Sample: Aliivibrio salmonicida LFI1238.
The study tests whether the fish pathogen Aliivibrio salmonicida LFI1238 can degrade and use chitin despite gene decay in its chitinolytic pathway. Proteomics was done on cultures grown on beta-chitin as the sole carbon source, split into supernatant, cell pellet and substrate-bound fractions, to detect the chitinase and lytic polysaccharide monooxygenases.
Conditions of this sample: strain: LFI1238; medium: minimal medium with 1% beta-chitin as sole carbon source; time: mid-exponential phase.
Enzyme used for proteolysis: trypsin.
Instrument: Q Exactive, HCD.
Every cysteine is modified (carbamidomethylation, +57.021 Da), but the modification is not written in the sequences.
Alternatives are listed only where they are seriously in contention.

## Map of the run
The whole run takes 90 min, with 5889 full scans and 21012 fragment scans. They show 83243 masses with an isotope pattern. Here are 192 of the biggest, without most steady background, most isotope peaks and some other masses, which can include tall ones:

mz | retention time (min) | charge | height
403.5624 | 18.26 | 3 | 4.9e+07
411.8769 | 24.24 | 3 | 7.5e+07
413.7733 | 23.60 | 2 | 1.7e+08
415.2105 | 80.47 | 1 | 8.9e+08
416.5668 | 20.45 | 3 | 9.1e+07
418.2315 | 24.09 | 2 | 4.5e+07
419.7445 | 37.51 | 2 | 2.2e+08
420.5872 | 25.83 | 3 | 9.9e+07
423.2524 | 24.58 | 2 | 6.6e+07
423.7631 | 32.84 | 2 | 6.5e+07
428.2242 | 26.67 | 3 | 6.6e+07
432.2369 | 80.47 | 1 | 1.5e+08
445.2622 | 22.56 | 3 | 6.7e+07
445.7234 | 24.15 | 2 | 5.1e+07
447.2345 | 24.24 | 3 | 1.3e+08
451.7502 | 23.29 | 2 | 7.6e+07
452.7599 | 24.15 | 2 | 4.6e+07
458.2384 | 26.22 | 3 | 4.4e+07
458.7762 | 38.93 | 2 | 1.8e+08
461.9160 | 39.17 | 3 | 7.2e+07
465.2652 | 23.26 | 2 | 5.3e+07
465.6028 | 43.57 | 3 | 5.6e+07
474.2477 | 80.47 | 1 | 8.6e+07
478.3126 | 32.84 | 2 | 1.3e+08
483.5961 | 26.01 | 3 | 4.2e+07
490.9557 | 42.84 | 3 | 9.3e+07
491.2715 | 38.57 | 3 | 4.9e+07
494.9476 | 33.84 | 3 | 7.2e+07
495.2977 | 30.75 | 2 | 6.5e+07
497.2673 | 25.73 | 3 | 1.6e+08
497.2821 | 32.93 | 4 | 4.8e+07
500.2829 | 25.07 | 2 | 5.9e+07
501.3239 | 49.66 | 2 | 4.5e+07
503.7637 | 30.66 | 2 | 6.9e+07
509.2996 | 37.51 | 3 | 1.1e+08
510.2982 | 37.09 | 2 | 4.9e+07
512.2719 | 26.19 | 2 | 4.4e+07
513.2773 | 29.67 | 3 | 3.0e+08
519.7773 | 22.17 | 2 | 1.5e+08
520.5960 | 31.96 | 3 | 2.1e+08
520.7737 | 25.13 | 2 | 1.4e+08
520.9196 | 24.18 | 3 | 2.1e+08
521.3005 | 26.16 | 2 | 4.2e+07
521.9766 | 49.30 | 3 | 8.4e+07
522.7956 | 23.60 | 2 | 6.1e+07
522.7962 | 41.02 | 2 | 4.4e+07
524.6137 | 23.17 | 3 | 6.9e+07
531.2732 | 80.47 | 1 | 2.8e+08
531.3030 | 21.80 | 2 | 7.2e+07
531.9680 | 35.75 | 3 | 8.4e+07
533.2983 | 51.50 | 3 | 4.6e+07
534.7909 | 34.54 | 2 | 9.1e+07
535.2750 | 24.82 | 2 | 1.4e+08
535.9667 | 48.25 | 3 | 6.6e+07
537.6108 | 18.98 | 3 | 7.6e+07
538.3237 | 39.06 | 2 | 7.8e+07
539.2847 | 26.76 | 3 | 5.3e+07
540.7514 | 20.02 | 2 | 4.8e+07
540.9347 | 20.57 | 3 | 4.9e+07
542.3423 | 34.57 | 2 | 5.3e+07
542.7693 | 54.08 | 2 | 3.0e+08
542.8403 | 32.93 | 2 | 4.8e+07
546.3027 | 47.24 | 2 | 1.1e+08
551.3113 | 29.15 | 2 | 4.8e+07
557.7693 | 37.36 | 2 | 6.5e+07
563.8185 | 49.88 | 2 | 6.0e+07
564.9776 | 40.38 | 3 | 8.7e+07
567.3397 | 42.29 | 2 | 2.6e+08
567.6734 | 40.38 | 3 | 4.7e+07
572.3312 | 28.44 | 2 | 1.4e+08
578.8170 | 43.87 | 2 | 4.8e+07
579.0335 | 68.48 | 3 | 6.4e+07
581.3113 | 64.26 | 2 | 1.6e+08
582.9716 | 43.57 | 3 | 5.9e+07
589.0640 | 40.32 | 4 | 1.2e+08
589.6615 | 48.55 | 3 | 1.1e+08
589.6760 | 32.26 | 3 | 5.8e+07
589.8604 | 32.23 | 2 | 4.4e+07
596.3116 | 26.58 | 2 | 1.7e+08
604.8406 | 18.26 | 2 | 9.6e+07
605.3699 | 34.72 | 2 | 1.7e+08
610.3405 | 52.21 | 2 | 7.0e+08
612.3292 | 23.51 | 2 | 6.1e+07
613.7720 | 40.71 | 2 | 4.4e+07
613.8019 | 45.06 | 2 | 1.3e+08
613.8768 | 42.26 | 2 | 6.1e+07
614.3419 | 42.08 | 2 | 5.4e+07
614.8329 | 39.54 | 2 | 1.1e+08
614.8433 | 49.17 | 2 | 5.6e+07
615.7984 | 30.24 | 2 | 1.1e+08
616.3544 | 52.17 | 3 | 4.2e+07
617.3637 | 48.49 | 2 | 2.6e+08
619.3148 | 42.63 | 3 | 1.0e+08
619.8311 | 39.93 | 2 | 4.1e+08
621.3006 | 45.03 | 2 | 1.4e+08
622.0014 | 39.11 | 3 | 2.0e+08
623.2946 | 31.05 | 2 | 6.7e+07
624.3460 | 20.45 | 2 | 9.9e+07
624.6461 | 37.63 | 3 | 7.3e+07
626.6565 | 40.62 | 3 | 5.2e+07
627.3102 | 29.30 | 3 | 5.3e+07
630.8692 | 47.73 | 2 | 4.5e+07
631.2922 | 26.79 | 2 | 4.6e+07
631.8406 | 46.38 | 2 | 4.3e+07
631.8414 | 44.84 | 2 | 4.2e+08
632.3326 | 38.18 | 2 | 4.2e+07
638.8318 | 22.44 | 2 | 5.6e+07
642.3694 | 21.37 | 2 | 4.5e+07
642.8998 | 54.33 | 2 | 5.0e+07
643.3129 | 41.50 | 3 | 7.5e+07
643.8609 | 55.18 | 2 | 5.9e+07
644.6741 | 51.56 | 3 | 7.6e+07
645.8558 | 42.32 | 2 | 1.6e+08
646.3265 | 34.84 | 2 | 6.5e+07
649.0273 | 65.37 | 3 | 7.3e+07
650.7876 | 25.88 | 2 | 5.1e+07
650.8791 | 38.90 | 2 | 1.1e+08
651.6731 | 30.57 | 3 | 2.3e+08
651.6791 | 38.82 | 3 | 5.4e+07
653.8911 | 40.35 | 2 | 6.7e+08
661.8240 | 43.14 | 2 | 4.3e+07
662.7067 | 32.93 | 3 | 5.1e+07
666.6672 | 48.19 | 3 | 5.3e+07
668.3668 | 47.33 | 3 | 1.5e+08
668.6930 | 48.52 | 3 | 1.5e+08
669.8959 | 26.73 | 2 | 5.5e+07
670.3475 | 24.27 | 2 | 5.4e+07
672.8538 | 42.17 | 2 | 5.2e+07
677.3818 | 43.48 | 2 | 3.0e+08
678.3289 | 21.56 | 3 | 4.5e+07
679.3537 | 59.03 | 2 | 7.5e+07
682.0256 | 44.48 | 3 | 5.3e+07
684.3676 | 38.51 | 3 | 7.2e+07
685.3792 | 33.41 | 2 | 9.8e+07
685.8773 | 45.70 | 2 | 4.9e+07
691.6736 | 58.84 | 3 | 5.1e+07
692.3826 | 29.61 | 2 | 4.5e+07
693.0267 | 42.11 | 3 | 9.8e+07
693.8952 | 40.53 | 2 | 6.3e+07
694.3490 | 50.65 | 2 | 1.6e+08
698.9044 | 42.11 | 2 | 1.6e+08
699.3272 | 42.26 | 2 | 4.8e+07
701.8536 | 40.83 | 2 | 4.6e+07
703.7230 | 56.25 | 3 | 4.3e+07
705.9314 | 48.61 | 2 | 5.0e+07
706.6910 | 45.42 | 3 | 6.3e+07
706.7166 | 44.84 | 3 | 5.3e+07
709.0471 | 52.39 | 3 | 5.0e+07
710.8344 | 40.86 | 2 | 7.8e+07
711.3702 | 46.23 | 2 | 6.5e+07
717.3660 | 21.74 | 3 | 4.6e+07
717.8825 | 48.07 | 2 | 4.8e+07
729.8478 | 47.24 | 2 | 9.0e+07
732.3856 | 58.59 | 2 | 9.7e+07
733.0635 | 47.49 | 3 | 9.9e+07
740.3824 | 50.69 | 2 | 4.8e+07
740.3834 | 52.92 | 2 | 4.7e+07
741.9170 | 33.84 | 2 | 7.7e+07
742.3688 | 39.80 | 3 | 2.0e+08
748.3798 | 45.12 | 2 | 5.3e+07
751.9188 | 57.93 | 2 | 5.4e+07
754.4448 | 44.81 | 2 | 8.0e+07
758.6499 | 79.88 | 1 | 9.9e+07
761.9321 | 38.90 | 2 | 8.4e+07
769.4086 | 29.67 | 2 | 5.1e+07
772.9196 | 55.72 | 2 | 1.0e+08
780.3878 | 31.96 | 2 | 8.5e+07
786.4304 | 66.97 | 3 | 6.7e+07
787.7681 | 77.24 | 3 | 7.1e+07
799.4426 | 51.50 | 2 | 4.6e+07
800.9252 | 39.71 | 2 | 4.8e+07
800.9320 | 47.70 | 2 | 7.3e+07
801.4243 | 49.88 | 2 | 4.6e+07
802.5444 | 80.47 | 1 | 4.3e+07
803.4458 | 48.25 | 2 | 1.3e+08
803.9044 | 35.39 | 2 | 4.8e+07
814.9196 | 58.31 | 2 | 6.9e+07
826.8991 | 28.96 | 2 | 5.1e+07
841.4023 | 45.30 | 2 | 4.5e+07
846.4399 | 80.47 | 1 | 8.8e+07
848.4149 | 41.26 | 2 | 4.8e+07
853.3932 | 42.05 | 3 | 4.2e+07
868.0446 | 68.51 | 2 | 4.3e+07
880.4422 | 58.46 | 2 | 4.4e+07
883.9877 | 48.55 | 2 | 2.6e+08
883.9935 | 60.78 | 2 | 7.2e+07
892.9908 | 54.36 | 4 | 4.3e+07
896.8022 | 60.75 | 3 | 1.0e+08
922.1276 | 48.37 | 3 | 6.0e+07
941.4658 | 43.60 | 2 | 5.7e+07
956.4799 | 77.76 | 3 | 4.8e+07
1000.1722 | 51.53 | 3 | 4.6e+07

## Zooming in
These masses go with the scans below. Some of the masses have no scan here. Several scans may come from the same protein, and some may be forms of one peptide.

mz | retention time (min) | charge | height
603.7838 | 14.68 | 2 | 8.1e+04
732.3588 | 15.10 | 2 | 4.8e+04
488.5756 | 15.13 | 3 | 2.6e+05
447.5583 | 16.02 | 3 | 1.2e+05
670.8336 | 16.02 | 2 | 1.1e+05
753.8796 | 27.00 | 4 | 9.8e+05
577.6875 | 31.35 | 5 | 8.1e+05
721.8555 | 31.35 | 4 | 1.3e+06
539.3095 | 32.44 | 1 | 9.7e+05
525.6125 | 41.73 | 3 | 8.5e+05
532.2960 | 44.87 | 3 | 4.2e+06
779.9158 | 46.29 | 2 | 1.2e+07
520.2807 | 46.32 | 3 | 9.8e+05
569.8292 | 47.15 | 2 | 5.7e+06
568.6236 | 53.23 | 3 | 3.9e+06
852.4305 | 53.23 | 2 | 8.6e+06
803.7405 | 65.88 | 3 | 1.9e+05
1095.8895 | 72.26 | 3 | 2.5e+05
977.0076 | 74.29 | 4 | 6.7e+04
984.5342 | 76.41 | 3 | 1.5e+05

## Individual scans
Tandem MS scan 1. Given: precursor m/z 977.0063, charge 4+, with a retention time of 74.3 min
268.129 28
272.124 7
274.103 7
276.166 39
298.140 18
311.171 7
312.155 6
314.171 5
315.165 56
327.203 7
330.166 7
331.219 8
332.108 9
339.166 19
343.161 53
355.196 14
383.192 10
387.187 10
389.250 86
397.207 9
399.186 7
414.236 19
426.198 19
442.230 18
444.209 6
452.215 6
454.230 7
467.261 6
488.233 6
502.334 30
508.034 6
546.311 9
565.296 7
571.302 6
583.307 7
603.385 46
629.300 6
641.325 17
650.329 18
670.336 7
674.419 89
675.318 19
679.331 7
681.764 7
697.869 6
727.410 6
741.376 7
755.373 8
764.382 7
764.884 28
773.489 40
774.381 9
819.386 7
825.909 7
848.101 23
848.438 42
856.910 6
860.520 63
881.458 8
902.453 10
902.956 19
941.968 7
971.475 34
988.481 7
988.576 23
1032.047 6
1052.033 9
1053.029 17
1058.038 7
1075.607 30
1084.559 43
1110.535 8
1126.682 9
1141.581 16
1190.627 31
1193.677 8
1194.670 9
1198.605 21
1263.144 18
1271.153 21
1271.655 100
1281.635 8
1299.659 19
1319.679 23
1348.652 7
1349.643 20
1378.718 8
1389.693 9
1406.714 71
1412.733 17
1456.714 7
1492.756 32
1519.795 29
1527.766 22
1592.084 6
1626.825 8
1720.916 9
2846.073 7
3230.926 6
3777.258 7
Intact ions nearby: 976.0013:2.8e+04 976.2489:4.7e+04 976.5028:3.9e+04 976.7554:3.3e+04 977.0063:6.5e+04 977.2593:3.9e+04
Match: AVADTLREDLGGTLDVSADITASLISEDSQSVATIITR picked at isotope +1 (0.99)
Source protein: Nicotinate-nucleotide pyrophosphorylase [carboxylating] (nadC, B6ELF9)
Peaks accounted for:
274.10,int SAD
276.17,y2
312.16,int DTL-H2O
315.17,int QSV
330.17,int DTL
332.11,int SED
339.17,b4-H2O
343.16,int DLGG
387.19,int VADT
389.25,y3
502.33,y4
571.30,b6
603.39,y5
641.33,b13-H2O++
650.33,b13++
674.42,y6
697.87,b14-H2O++
727.41,b7
755.37,b15-H2O++
764.38,b15++
764.88,b15++ isotope
773.49,y7
848.44,b17-H2O++
860.52,y8
971.48,b9
988.58,y9
1052.03,y20-NH3++
1075.61,y10
1084.56,b10
1141.58,b11
1190.63,y11
1198.61,b12
1271.66,a13
1281.64,b13-H2O
1299.66,b13
1319.68,y12
1389.69,y13-NH3
1406.71,y13
1412.73,b14
1519.80,y14
1527.77,b15
1626.83,b16

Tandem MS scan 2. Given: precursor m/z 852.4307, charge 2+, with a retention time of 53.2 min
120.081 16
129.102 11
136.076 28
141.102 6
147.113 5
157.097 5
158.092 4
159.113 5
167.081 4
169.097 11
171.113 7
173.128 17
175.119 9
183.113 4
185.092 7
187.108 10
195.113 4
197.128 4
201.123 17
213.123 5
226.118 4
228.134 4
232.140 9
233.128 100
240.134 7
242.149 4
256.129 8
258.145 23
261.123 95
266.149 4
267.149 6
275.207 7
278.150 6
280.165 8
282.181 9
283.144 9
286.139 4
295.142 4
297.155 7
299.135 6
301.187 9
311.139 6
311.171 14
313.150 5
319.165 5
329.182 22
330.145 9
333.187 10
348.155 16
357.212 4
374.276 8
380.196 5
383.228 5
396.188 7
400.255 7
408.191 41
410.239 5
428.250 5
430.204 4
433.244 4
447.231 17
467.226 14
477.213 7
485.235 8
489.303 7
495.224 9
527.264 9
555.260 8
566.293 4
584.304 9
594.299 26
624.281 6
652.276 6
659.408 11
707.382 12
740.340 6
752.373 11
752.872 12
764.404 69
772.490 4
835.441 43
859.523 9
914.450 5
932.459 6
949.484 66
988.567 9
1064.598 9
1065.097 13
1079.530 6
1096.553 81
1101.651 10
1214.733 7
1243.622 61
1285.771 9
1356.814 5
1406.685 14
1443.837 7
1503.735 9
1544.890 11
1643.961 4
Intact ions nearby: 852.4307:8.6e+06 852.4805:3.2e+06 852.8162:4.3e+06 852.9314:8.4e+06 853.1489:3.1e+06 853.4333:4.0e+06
Match: ISPYFFNAGLFNTGR (0.99)
Source protein: Orotate phosphoribosyltransferase (pyrE, B6EPQ7)
Peaks accounted for:
120.08,immonium F
136.08,immonium Y
157.10,int SP-CO
158.09,y1-NH3
167.08,int SP-H2O
171.11,int GL
173.13,a2
175.12,y1
183.11,b2-H2O
185.09,int SP
201.12,b2
232.14,y2
233.13,int PY-CO
242.15,int AGL
261.12,int PY
267.15,int FF-CO
280.17,b3-H2O
283.14,int YF-CO
295.14,int FF
311.14,int YF
330.15,int SPY-H2O
333.19,y3
348.16,int SPY
408.19,int PYF
430.20,y4-NH3
447.23,y4
495.22,int SPYF
555.26,int PYFF
594.30,y5
707.38,y6
740.34,int PYFFNA
752.37,y13++
752.87,y13++ isotope
764.40,y7
835.44,y8
932.46,y9-NH3
949.48,y9
1079.53,y10-NH3
1096.55,y10
1243.62,y11
1406.69,y12
1503.74,y13
Another precursor seems to contribute: VSLGAPASGTAVTSAALLESLGIDVKK [z=3] - y1 147.11, b2 187.11, y2 275.21, b4 357.21, y3 374.28, b5 428.25, y4 489.30, y6 659.41, y7 772.49, y8 859.52, y9 988.57, y10 1101.65, y11 1214.73, y12 1285.77, y13 1356.81, y14 1443.84, y15 1544.89, y16 1643.96

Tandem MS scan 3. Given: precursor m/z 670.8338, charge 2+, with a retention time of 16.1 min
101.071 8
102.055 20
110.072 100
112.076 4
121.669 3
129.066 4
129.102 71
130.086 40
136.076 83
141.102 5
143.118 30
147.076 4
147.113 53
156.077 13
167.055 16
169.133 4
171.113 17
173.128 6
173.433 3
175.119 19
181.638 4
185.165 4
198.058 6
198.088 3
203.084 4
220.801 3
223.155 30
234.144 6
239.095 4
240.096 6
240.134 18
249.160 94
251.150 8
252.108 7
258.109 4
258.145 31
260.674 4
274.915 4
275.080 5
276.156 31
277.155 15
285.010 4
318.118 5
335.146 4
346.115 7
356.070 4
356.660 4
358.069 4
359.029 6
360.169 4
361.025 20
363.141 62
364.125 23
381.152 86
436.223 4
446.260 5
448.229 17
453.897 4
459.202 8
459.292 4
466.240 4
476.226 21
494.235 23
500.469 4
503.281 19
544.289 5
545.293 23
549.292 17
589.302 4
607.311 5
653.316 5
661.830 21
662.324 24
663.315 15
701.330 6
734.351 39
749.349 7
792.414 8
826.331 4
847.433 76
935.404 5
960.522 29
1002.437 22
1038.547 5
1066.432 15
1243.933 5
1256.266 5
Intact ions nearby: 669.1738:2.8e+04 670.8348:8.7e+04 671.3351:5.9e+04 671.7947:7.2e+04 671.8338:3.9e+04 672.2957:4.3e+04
Match: ENHIIACGGIEK (0.99)
Source protein: Nicotinate-nucleotide pyrophosphorylase [carboxylating] (nadC, B6ELF9)
Peaks accounted for:
102.06,a1
110.07,immonium H
129.10,y1-H2O
130.09,y1-NH3
143.12,int GI-CO
147.11,y1
171.11,int GI
223.16,int HI-CO
251.15,int HI
252.11,int NH
258.15,y2-H2O
275.08,int CGG
276.16,y2
346.12,int ACGG
363.14,b3-H2O
364.13,b3-NH3
381.15,b3
446.26,y4
466.24,a4
476.23,b4-H2O
494.24,b4
503.28,y5
549.29,y10++
661.83,precursor-H2O++
662.32,precursor-NH3++
663.32,y6
734.35,y7
847.43,y8
935.40,b9-NH3
960.52,y9

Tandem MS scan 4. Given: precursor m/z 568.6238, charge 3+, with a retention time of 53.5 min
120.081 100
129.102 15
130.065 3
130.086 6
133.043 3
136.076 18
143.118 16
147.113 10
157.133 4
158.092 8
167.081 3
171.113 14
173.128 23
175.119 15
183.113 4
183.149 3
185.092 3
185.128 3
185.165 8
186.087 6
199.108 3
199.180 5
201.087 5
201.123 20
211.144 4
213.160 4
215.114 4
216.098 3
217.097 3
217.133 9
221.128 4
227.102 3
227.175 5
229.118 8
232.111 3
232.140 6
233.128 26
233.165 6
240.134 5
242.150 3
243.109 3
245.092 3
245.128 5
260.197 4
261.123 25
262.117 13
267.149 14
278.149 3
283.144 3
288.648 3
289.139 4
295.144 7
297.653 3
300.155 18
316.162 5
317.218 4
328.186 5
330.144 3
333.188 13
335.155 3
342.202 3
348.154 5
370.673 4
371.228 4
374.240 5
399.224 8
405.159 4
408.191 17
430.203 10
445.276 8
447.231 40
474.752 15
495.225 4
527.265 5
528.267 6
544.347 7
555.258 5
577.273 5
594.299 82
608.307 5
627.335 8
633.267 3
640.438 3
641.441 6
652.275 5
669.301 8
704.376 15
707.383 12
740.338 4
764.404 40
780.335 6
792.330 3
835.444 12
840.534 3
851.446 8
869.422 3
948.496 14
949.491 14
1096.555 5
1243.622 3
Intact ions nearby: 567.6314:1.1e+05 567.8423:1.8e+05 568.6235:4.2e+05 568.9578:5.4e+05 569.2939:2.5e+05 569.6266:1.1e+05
Same neutral mass as scan 2, at another charge and at about the same time. The peaks in common include scan 2's y4, y5, y6, y7, y8, y9, y10 and y11.
Match: ISPYFFNAGLFNTGR (0.99)
Source protein: Orotate phosphoribosyltransferase (pyrE, B6EPQ7)
Peaks accounted for:
120.08,immonium F
136.08,immonium Y
143.12,int GL-CO
158.09,y1-NH3
167.08,int SP-H2O
171.11,int GL
173.13,a2
175.12,y1
183.11,b2-H2O
185.09,int SP
186.09,int NA
201.12,b2
215.11,y2-NH3
216.10,int NT
232.14,y2
233.13,int PY-CO
242.15,int AGL
243.11,int NAG
261.12,int PY
262.12,int FN
267.15,int FF-CO
288.65,y5-H2O++
289.14,y5-NH3++
295.14,int FF
297.65,y5++
316.16,y3-NH3
330.14,int SPY-H2O
333.19,y3
348.15,int SPY
408.19,int PYF
430.20,y4-NH3
447.23,y4
495.23,int SPYF
555.26,int PYFF
577.27,y5-NH3
594.30,y5
608.31,b5
669.30,int PYFFN
707.38,y6
740.34,int PYFFNA
764.40,y7
835.44,y8
869.42,b7
949.49,y9
1096.56,y10
1243.62,y11

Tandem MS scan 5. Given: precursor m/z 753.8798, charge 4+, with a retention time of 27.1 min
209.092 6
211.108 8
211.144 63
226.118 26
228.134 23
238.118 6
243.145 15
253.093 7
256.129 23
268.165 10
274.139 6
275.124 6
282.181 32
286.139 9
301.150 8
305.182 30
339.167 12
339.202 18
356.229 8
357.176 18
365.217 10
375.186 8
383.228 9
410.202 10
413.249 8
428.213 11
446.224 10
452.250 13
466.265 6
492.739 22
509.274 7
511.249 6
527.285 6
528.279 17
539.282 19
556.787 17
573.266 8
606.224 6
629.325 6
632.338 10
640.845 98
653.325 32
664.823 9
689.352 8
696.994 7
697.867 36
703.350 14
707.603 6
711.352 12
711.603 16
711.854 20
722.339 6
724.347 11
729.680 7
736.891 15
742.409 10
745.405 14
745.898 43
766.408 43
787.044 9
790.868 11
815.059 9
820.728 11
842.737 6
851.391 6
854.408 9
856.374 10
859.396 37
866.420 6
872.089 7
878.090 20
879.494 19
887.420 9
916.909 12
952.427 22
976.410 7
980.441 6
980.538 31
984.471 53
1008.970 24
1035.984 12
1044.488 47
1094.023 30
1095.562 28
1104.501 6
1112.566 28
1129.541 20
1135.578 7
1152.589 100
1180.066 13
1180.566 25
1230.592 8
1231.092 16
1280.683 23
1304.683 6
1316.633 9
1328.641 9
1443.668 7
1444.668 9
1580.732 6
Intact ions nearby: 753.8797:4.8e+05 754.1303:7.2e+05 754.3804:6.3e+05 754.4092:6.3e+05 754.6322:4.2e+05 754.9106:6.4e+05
Match: GIPIATTTAVALADHHDTDKPYCFNRK (0.99)
Source protein: Orotate phosphoribosyltransferase (pyrE, B6EPQ7)
Peaks accounted for:
256.13,int ATT-H2O
268.17,b3
274.14,int ATT
282.18,int PIA
375.19,int ATTT
383.23,int PIAT
492.74,y7++
556.79,y8++
573.27,y13+++
664.82,y10++
711.35,y25++++
711.60,y25++++ isotope
711.85,y25++++ 2nd isotope
722.34,y11++
729.68,y18+++
787.04,y20+++
790.87,y12++
820.73,y21+++
854.41,y22+++
859.40,y13++
878.09,y23+++
887.42,y6
916.91,y14++
952.43,y15++
984.47,y7
1008.97,y16++
1035.98,y17-NH3++
1044.49,y17++
1094.02,y18++
1112.57,y8
1129.54,y19++
1180.07,y20++
1180.57,y20++ isotope
1230.59,y21++
1231.09,y21++ isotope
1316.63,y23++
1328.64,y10
1443.67,y11
1444.67,y11 isotope
1580.73,y12
Another precursor seems to contribute: LNKGDTILNSFTGK [z=2] - b2 228.13, y3 305.18, b3 356.23, b4 413.25, y4 452.25, b5 528.28, y5 539.28, b6 629.33, y6 653.33, b7 742.41, y7 766.41, y8 879.49, y9 980.54, y10 1095.56, y11 1152.59, y12 1280.68, b12 1304.68

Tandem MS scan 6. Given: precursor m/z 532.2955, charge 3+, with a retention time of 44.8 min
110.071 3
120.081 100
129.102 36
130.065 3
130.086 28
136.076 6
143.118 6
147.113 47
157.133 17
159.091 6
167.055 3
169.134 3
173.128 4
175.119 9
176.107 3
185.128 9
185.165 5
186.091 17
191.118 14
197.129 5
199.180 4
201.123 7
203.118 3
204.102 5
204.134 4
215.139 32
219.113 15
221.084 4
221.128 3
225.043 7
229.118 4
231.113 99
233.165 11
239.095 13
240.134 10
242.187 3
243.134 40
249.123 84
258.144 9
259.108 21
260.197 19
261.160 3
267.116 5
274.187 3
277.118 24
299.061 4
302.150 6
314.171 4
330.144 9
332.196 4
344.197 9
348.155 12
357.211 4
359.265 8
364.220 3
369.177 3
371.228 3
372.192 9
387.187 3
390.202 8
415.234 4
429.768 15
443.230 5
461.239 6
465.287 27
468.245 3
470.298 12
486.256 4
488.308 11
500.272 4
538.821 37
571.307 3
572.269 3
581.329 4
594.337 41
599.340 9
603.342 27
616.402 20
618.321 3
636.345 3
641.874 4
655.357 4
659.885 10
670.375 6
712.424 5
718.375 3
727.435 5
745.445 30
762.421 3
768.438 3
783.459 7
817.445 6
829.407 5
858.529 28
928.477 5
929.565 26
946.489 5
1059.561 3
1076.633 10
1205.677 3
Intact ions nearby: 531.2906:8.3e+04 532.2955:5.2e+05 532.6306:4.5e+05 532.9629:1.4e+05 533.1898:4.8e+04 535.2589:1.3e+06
Match: EFIEFALEKEVLK (0.99)
Source protein: Orotate phosphoribosyltransferase (pyrE, B6EPQ7)
Peaks accounted for:
120.08,immonium F
129.10,y1-H2O
130.09,y1-NH3
147.11,y1
157.13,int AL-CO
185.13,int AL
191.12,int FA-CO
201.12,int EV-CO
215.14,int IE-CO
219.11,int FA
229.12,int EV
233.17,int FI-CO
240.13,int EK-H2O
242.19,y2-H2O
243.13,int IE
249.12,a2
258.14,int EK
259.11,b2-H2O
260.20,y2
261.16,int FI
277.12,b2
314.17,int ALE
330.14,int EFA-H2O
332.20,int FAL
348.16,int EFA
357.21,int KEV
359.27,y3
364.22,y6-H2O++
369.18,int EKE-H2O
371.23,int LEK
372.19,b3-H2O
387.19,int EKE
390.20,b3
429.77,y7++
461.24,int IEFA
465.29,y8++
470.30,y4-H2O
486.26,int EKEV
488.31,y4
500.27,int LEKE
538.82,y9++
594.34,y10-H2O++
603.34,y10++
616.40,y5
659.89,y11++
727.44,y6-H2O
745.45,y6
858.53,y7
929.57,y8
1076.63,y9
1205.68,y10

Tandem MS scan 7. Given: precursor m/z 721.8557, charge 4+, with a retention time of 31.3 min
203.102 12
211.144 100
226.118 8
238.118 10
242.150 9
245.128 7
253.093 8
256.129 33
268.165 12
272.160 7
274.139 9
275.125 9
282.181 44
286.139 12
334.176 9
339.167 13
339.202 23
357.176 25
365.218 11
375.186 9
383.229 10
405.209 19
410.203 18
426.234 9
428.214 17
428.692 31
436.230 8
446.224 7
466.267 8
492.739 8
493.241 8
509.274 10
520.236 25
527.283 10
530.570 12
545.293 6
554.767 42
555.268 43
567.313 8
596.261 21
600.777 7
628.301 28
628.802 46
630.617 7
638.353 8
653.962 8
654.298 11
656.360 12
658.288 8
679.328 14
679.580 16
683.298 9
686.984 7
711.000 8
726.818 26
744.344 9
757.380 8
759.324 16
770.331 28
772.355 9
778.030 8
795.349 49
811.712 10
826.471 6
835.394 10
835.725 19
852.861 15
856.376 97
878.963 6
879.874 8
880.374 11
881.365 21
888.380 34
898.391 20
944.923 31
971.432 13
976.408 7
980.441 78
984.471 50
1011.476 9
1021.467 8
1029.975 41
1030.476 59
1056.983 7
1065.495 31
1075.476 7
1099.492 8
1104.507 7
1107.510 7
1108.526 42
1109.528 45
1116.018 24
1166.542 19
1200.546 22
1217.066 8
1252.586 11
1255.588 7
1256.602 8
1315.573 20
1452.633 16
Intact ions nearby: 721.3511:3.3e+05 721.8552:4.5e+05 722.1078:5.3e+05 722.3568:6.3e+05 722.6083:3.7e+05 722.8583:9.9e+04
Relative to scan 5, the neutral mass is about 128.10 Da lighter. Shared peaks include scan 5's b3. Moved by the same mass, divided by the ion's charge: scan 5's y6 to 759.32 (y5 here), y7 to 856.38 (y6 here), y7++ to 428.69 (y6++ here), y8 to 984.47 (y7 here), y8++ to 492.74 (y7++ here).
Match: GIPIATTTAVALADHHDTDKPYCFNR (0.99)
Source protein: Orotate phosphoribosyltransferase (pyrE, B6EPQ7)
Peaks accounted for:
203.10,int TT
211.14,int IP
242.15,int AVA
253.09,int DH
256.13,int ATT-H2O
268.17,b3
272.16,int TAV
274.14,int ATT
275.13,int HH
282.18,int PIA
375.19,int ATTT
383.23,int PIAT
428.69,y6++
436.23,y3
492.74,y7++
493.24,y7++ isotope
530.57,y12+++
596.26,y4
600.78,y9++
653.96,y16+++
654.30,y16+++ isotope
658.29,y10++
679.33,y24++++
679.58,y24++++ isotope
686.98,y17+++
726.82,y11++
744.34,y19+++
759.32,y5
778.03,y20+++
795.35,y12++
811.71,y21+++
826.47,b9
835.39,y22+++
835.73,y22+++ isotope
852.86,y13++
856.38,y6
879.87,y14-NH3++
880.37,y14-NH3++ isotope
888.38,y14++
944.92,y15++
971.43,y16-H2O++
980.44,y16++
984.47,y7
1021.47,y17-NH3++
1029.98,y17++
1030.48,y17++ isotope
1056.98,y18-NH3++
1065.50,y18++
1099.49,y8
1107.51,y19-NH3++
1116.02,y19++
1166.54,y20++
1200.55,y9
1217.07,y21++
1252.59,y22++
1315.57,y10
1452.63,y11

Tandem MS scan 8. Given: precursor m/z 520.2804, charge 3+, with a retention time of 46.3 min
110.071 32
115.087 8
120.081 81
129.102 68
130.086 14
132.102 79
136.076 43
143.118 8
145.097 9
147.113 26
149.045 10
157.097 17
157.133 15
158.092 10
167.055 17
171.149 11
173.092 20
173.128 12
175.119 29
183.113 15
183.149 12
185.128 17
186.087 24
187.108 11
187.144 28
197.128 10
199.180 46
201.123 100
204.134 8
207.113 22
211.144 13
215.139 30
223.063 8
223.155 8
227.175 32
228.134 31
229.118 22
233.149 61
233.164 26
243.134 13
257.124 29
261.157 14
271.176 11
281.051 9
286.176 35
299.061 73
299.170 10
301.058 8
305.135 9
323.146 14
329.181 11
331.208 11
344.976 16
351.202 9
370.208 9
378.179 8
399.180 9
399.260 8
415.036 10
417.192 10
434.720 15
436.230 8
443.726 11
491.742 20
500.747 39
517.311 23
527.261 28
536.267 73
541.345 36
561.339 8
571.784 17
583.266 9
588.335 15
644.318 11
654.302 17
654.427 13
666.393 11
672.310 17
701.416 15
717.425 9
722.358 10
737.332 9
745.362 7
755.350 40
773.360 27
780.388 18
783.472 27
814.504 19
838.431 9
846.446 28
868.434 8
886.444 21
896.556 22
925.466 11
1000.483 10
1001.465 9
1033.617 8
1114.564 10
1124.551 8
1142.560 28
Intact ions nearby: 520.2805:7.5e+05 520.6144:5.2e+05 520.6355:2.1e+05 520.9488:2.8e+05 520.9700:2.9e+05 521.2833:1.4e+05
Match: EMRPSATLNAALATL (0.99)
Source protein: Isocitrate dehydrogenase [NADP] (icd, B6EIM0)
Peaks accounted for:
132.10,y1
215.14,y2-H2O
233.15,y2
257.12,int NAA
286.18,y3-H2O
299.17,int LNA
329.18,int TLN
370.21,int LNAA
378.18,b7-H2O++
399.18,b3-H2O
399.26,y4-H2O
417.19,b3
434.72,b8-H2O++
443.73,b8++
491.74,b9-H2O++
500.75,b9++
527.26,b10-H2O++
536.27,b10++
571.78,b11++
583.27,b5-H2O
644.32,a6
654.30,b6-H2O
672.31,b6
745.36,a7
755.35,b7-H2O
773.36,b7
868.43,b8-H2O
886.44,b8
1000.48,b9
1114.56,a11
1124.55,b11-H2O
1142.56,b11
Another precursor seems to contribute: DLIGQHIELPIVGR [z=3] - y1 175.12, b2 229.12, y3 331.21, y5 541.35, y6 654.43, y7 783.47, y8 896.56, y9 1033.62

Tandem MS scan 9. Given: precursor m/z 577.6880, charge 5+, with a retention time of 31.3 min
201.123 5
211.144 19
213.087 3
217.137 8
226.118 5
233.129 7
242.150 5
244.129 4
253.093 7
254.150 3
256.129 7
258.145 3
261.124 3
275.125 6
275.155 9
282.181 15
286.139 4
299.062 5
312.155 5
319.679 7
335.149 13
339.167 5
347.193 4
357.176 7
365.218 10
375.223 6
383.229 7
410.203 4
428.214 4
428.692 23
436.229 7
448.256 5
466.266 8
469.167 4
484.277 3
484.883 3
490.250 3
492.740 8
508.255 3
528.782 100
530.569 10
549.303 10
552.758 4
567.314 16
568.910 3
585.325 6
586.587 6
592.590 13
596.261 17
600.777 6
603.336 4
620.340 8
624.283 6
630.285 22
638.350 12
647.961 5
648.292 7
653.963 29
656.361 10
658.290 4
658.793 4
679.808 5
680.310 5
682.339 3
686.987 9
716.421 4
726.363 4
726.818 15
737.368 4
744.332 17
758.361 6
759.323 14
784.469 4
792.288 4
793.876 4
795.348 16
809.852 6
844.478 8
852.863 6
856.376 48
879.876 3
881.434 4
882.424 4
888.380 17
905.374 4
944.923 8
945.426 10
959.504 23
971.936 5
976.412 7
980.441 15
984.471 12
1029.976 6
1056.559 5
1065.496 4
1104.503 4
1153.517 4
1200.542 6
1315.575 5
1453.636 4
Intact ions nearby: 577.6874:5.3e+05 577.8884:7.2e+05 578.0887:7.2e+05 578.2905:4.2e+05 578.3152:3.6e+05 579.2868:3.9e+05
Same neutral mass as scan 7, at another charge and at about the same time. Shared peaks include scan 7's y13++, y14++, y15++, y16++, y16+++, y17++, y17+++ and y18++.
Match: GIPIATTTAVALADHHDTDKPYCFNR (0.99)
Source protein: Orotate phosphoribosyltransferase (pyrE, B6EPQ7)
Peaks accounted for:
242.15,int AVA
282.18,int PIA
383.23,int PIAT
428.69,y6++
436.23,y3
469.17,int HDTD
484.28,int PIATT
484.88,y11+++
492.74,y7++
530.57,y12+++
568.91,y13+++
585.33,int PIATTT
592.59,y14+++
596.26,y4
600.78,y9++
630.29,y15+++
653.96,y16+++
658.29,y10++
658.79,y10++ isotope
686.99,y17+++
726.82,y11++
759.32,y5
795.35,y12++
852.86,y13++
856.38,y6
879.88,y14-NH3++
888.38,y14++
944.92,y15++
945.43,y15++ isotope
971.94,y16-NH3++
980.44,y16++
984.47,y7
1029.98,y17++
1065.50,y18++
1200.54,y9
1315.58,y10

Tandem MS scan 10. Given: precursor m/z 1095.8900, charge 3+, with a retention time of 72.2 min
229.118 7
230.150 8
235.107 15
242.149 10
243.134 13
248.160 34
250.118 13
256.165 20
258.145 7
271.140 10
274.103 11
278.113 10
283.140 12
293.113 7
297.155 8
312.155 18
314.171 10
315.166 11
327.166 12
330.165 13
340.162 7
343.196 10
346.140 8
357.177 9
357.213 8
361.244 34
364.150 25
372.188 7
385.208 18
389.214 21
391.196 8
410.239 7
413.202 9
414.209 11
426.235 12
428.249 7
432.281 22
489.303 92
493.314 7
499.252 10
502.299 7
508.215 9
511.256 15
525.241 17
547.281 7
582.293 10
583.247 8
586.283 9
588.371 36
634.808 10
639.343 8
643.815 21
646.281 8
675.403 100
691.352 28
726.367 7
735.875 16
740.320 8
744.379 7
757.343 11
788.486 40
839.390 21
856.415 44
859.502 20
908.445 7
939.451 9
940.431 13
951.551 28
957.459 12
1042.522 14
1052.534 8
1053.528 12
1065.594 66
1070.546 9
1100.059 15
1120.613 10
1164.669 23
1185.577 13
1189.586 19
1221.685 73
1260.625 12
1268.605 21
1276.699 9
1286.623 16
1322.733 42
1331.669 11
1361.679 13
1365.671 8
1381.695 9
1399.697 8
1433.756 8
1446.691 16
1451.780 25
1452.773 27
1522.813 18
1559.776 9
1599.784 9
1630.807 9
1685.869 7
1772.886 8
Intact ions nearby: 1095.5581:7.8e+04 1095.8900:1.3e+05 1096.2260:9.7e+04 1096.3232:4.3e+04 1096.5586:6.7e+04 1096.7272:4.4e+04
Match: AALENSGNVTLDTIAEYAETGVNYISVGALTK picked at isotope +1 (0.99)
Source protein: Nicotinate-nucleotide pyrophosphorylase [carboxylating] (nadC, B6ELF9)
Peaks accounted for:
229.12,int LD
230.15,y2-H2O
235.11,int YA
242.15,int GAL
243.13,int LE
248.16,y2
250.12,int NY-CO
256.17,b3
258.15,int TGV
271.14,int GNV
278.11,int NY
293.11,int EY
297.16,int NVT-H2O
312.16,int TLD-H2O
314.17,int ALE
315.17,int NVT
330.17,int TLD
343.20,int GALT
346.14,int AEY-H2O
357.18,int LEN
357.21,a4
361.24,y3
364.15,int AEY
372.19,int GNVT
385.21,b4
391.20,int NYI
428.25,int NVTL
432.28,y4
489.30,y5
499.25,b5
586.28,b6
588.37,y6
675.40,y7
740.32,b8-NH3
757.34,b8
788.49,y8
839.39,b9-NH3
856.42,b9
939.45,b10-H2O
940.43,b10-NH3
951.55,y9
957.46,b10
1052.53,b11-H2O
1053.53,b11-NH3
1065.59,y10
1070.55,b11
1164.67,y11
1185.58,b12
1221.69,y12
1268.61,b13-H2O
1286.62,b13
1322.73,y13
1381.70,b14-H2O
1399.70,b14
1433.76,y14-H2O
1451.78,y14
1452.77,y14 isotope
1522.81,y15
1599.78,b16
1685.87,y16

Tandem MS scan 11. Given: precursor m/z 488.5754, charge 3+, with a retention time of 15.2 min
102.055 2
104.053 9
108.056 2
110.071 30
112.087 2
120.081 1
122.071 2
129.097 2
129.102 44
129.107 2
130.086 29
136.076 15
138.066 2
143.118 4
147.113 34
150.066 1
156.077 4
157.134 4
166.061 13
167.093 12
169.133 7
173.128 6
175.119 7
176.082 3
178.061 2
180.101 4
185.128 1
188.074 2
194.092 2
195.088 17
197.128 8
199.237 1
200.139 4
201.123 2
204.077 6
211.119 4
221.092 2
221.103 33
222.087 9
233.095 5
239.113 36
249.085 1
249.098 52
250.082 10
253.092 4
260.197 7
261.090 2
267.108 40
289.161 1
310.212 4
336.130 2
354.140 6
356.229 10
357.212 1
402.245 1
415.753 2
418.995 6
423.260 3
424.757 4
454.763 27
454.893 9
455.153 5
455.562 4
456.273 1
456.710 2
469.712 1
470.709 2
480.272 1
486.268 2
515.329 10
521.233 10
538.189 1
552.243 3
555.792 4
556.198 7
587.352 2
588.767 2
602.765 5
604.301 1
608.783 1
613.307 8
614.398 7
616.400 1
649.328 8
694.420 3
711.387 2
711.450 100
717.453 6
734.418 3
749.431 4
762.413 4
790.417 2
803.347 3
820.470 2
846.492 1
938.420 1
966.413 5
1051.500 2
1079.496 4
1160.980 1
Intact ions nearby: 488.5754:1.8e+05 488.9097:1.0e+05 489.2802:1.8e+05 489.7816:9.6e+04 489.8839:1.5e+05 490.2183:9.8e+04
Match: THDSDSRLEYLK (0.99)
Source protein: Nicotinate-nucleotide pyrophosphorylase [carboxylating] (nadC, B6ELF9)
Peaks accounted for:
102.06,immonium E
110.07,immonium H
112.09,immonium R-NH3
129.10,y1-H2O
130.09,y1-NH3
136.08,immonium Y
147.11,y1
211.12,a2
221.09,b4++
221.10,b2-H2O
239.11,b2
260.20,y2
336.13,b3-H2O
354.14,b3
402.25,y6-H2O++
423.26,y3
454.76,y7++
454.89,y11+++
455.15,int HDSD
456.71,b8++
486.27,int SRLE
521.23,b9++
538.19,b5-H2O
555.79,y9++
556.20,b5
602.77,b10++
604.30,y10-H2O++
613.31,y10++

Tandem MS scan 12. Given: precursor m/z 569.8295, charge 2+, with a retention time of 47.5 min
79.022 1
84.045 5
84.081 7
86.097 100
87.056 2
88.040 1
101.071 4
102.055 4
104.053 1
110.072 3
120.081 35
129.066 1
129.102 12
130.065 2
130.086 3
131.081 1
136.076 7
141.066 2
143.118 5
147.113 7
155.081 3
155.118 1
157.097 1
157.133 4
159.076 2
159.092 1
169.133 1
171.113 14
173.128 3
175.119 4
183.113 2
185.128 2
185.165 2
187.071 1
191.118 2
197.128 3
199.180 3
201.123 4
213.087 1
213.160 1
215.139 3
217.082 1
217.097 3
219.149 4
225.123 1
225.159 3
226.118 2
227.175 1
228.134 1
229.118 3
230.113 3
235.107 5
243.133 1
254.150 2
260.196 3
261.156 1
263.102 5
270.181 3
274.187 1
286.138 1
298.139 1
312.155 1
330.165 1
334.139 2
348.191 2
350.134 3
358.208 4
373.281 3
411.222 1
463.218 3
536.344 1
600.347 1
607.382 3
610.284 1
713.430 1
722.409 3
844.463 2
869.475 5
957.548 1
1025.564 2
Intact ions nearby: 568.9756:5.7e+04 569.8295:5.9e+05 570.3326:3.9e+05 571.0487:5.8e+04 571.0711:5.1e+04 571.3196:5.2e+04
Match: IGVFDAYLIK (0.99)
Source protein: Nicotinate-nucleotide pyrophosphorylase [carboxylating] (nadC, B6ELF9)
Peaks accounted for:
84.08,immonium K-NH3
86.10,immonium L/I
88.04,immonium D
120.08,immonium F
129.10,y1-H2O
130.09,y1-NH3
136.08,immonium Y
143.12,a2
147.11,y1
157.10,int GV
159.08,int DA-CO
171.11,b2
187.07,int DA
199.18,int LI-CO
227.18,int LI
235.11,int AY
260.20,y2
263.10,int FD
270.18,b3
334.14,int FDA
348.19,int AYL
350.13,int DAY
373.28,y3
463.22,int DAYL
536.34,y4
607.38,y5
722.41,y6
869.48,y7
1025.56,y9

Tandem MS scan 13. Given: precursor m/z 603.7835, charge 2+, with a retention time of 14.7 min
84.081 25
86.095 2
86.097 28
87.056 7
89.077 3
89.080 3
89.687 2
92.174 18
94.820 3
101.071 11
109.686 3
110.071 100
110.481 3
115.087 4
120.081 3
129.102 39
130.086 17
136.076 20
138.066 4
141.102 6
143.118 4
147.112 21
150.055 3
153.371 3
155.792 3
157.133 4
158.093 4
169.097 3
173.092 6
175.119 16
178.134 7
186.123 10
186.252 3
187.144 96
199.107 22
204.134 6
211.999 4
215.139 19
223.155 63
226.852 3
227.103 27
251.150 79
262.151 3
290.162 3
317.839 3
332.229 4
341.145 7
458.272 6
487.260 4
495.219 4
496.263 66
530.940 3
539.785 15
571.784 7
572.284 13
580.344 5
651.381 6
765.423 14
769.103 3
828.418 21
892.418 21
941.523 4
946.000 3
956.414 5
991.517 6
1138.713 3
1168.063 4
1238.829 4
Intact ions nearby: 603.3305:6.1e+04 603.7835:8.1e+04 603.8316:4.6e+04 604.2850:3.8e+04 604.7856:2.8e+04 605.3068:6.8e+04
Match: HLTAM[Oxidation]DLSM[Oxidation]R (0.60); anything else (0.40)
Source protein: Nicotinate-nucleotide pyrophosphorylase [carboxylating] (nadC, B6ELF9), if the peptide is right
Peaks accounted for:
86.10,immonium L/I
110.07,immonium H
158.09,y1-NH3
175.12,y1
223.16,a2
251.15,b2
458.27,y4-CH4SO
571.78,precursor-CH4SO++
892.42,y8-CH4SO
956.41,y8

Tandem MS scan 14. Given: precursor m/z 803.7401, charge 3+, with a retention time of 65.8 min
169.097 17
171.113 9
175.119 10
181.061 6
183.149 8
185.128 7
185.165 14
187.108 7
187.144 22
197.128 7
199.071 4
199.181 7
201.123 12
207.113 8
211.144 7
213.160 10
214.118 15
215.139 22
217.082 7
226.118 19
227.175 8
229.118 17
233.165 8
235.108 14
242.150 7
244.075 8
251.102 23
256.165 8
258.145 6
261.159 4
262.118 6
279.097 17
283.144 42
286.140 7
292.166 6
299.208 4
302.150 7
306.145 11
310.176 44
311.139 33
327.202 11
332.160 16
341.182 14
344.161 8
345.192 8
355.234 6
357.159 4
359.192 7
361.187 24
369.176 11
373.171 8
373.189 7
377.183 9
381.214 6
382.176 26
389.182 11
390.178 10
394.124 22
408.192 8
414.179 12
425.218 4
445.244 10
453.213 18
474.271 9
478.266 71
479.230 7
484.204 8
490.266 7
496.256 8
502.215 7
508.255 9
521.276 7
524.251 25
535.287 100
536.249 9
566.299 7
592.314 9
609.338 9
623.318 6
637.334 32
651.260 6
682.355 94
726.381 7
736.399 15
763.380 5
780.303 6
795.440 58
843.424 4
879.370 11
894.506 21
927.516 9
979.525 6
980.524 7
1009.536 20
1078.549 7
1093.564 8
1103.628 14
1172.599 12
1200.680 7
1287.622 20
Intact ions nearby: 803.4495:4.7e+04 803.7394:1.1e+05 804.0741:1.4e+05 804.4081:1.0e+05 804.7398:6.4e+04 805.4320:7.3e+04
Match: FYAAALVESGIDYDVLFGPAYK (0.99)
Source protein: Orotate phosphoribosyltransferase (pyrE, B6EPQ7)
Peaks accounted for:
169.10,int PA
171.11,int GI
185.13,int AL
185.17,int LV-CO
199.07,int ES-H2O
201.12,int VE-CO
207.11,int YA-CO
213.16,int LV
214.12,int AAA
217.08,int ES
226.12,int GPA
229.12,int VE
233.17,int LF-CO
235.11,int YA
251.10,int DY-CO
256.17,int AAL
258.15,int SGI
261.16,int LF
279.10,int DY
283.14,a2
286.14,int GID
292.17,y2-H2O
302.15,int FGP
306.15,int YAA
310.18,y2
311.14,b2
327.20,int AAAL
332.16,int PAY
355.23,int AALV
373.17,int VESG
373.19,int FGPA
377.18,int YAAA
381.21,y3
382.18,b3
389.18,int GPAY
394.12,int DYD
425.22,a4
453.21,b4
478.27,y4
496.26,a5
524.25,b5
535.29,y5
609.34,a6
637.33,b6
682.36,y6
736.40,b7
795.44,y7
894.51,y8
1009.54,y9
1172.60,y10
1287.62,y11

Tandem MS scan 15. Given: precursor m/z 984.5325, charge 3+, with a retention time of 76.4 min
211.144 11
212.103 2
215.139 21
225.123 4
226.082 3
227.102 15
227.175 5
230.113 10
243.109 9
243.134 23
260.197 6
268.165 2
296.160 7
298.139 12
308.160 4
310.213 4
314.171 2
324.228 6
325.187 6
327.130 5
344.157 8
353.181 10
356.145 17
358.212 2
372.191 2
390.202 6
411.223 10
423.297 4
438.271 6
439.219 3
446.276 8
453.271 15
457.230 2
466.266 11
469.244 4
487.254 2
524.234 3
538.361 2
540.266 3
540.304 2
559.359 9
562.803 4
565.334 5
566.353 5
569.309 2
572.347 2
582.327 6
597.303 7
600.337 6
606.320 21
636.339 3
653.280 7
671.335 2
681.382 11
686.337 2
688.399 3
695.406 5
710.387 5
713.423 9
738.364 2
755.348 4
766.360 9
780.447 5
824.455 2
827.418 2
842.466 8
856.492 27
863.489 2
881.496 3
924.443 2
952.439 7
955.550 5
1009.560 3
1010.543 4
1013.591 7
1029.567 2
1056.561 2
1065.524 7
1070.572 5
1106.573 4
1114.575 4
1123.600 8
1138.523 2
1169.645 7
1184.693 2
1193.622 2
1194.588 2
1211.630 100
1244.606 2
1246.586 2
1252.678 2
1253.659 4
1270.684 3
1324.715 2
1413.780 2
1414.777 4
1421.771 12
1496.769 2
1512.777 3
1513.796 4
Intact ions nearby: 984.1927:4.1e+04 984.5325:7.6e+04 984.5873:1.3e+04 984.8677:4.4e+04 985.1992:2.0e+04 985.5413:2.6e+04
Match: no peptide assigned

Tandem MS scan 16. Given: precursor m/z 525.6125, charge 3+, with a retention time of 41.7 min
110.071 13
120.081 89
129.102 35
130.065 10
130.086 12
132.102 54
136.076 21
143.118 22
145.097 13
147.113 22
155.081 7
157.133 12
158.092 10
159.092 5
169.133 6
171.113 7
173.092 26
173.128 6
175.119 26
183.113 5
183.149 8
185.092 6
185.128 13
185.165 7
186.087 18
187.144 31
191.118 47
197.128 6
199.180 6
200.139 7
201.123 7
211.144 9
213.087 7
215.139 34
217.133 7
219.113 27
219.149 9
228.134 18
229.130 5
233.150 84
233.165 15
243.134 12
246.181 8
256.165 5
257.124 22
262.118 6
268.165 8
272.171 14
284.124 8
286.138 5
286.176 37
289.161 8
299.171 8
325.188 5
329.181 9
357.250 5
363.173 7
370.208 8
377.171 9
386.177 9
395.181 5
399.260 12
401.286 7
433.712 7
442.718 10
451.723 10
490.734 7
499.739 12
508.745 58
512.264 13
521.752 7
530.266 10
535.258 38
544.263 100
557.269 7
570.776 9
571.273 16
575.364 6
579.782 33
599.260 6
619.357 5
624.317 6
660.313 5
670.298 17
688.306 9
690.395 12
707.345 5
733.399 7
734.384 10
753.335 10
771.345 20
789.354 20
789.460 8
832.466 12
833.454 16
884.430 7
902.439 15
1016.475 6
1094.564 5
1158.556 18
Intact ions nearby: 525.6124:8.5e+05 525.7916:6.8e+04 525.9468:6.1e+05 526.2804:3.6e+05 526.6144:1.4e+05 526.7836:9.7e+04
Relative to scan 8, the neutral mass is about 16.00 Da heavier. The peaks in common include scan 8's y1 and y2. Shifted by that mass, divided by the ion's charge: that scan's b6 to 688.31, b7 to 789.35, b8 to 902.44, b8++ to 451.72, b9 to 1016.48.
Match: EM[Oxidation]RPSATLNAALATL (0.99)
Source protein: Isocitrate dehydrogenase [NADP] (icd, B6EIM0)
Peaks accounted for:
132.10,y1
145.10,int AT-CO
155.08,int AT-H2O
157.13,int AL-CO
158.09,int NA-CO
173.09,int AT
185.09,int PS
185.13,int AL
186.09,int NA
200.14,int LN-CO
213.09,b2-CH4SO
215.14,y2-H2O
228.13,int LN
233.15,y2
256.17,int AAL
257.12,int NAA
286.18,y3-H2O
299.17,int LNA
329.18,int TLN
370.21,int LNAA
386.18,b7-H2O++
395.18,b7++
399.26,y4-H2O
442.72,b8-H2O++
451.72,b8++
499.74,b9-H2O++
508.75,b9++
535.26,b10-H2O++
544.26,b10++
570.78,b11-H2O++
571.27,b11-NH3++
579.78,b11++
599.26,b5-H2O
660.31,a6
670.30,b6-H2O
688.31,b6
771.35,b7-H2O
789.35,b7
884.43,b8-H2O
902.44,b8
1016.48,b9
1094.56,b11-CH4SO
1158.56,b11

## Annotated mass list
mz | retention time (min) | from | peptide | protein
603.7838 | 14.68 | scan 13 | HLTAM[Oxidation]DLSM[Oxidation]R (uncertain) | nadC, if the peptide is right
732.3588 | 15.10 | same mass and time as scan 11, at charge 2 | THDSDSRLEYLK | nadC
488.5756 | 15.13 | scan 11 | THDSDSRLEYLK | nadC
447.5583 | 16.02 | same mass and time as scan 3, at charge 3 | ENHIIACGGIEK | nadC
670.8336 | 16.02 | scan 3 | ENHIIACGGIEK | nadC
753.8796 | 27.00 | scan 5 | GIPIATTTAVALADHHDTDKPYCFNRK | pyrE
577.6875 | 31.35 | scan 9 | GIPIATTTAVALADHHDTDKPYCFNR | pyrE
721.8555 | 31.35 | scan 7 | GIPIATTTAVALADHHDTDKPYCFNR | pyrE
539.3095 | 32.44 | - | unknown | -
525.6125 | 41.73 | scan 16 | EM[Oxidation]RPSATLNAALATL | icd
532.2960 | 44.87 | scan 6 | EFIEFALEKEVLK | pyrE
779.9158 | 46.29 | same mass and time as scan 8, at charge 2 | EMRPSATLNAALATL | icd
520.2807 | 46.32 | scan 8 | EMRPSATLNAALATL | icd
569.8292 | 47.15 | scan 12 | IGVFDAYLIK | nadC
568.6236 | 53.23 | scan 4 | ISPYFFNAGLFNTGR | pyrE
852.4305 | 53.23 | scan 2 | ISPYFFNAGLFNTGR | pyrE
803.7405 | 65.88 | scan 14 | FYAAALVESGIDYDVLFGPAYK | pyrE
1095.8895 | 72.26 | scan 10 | AALENSGNVTLDTIAEYAETGVNYISVGALTK picked at isotope +1 | nadC
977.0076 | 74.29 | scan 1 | AVADTLREDLGGTLDVSADITASLISEDSQSVATIITR picked at isotope +1 | nadC
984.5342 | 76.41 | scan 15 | unknown | -

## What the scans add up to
- Scans 1, 3, 10, 11 and 12: 5 peptides of Nicotinate-nucleotide pyrophosphorylase [carboxylating] (nadC, B6ELF9). These scans cover residues 8-19, 29-66, 179-200 and 256-287 of its 299 residues. Scan 13 may belong here too.
- Scans 2, 4, 5, 6, 7, 9 and 14: 5 peptides of Orotate phosphoribosyltransferase (pyrE, B6EPQ7). These scans cover residues 7-19, 30-44 and 52-100 of its 169 residues.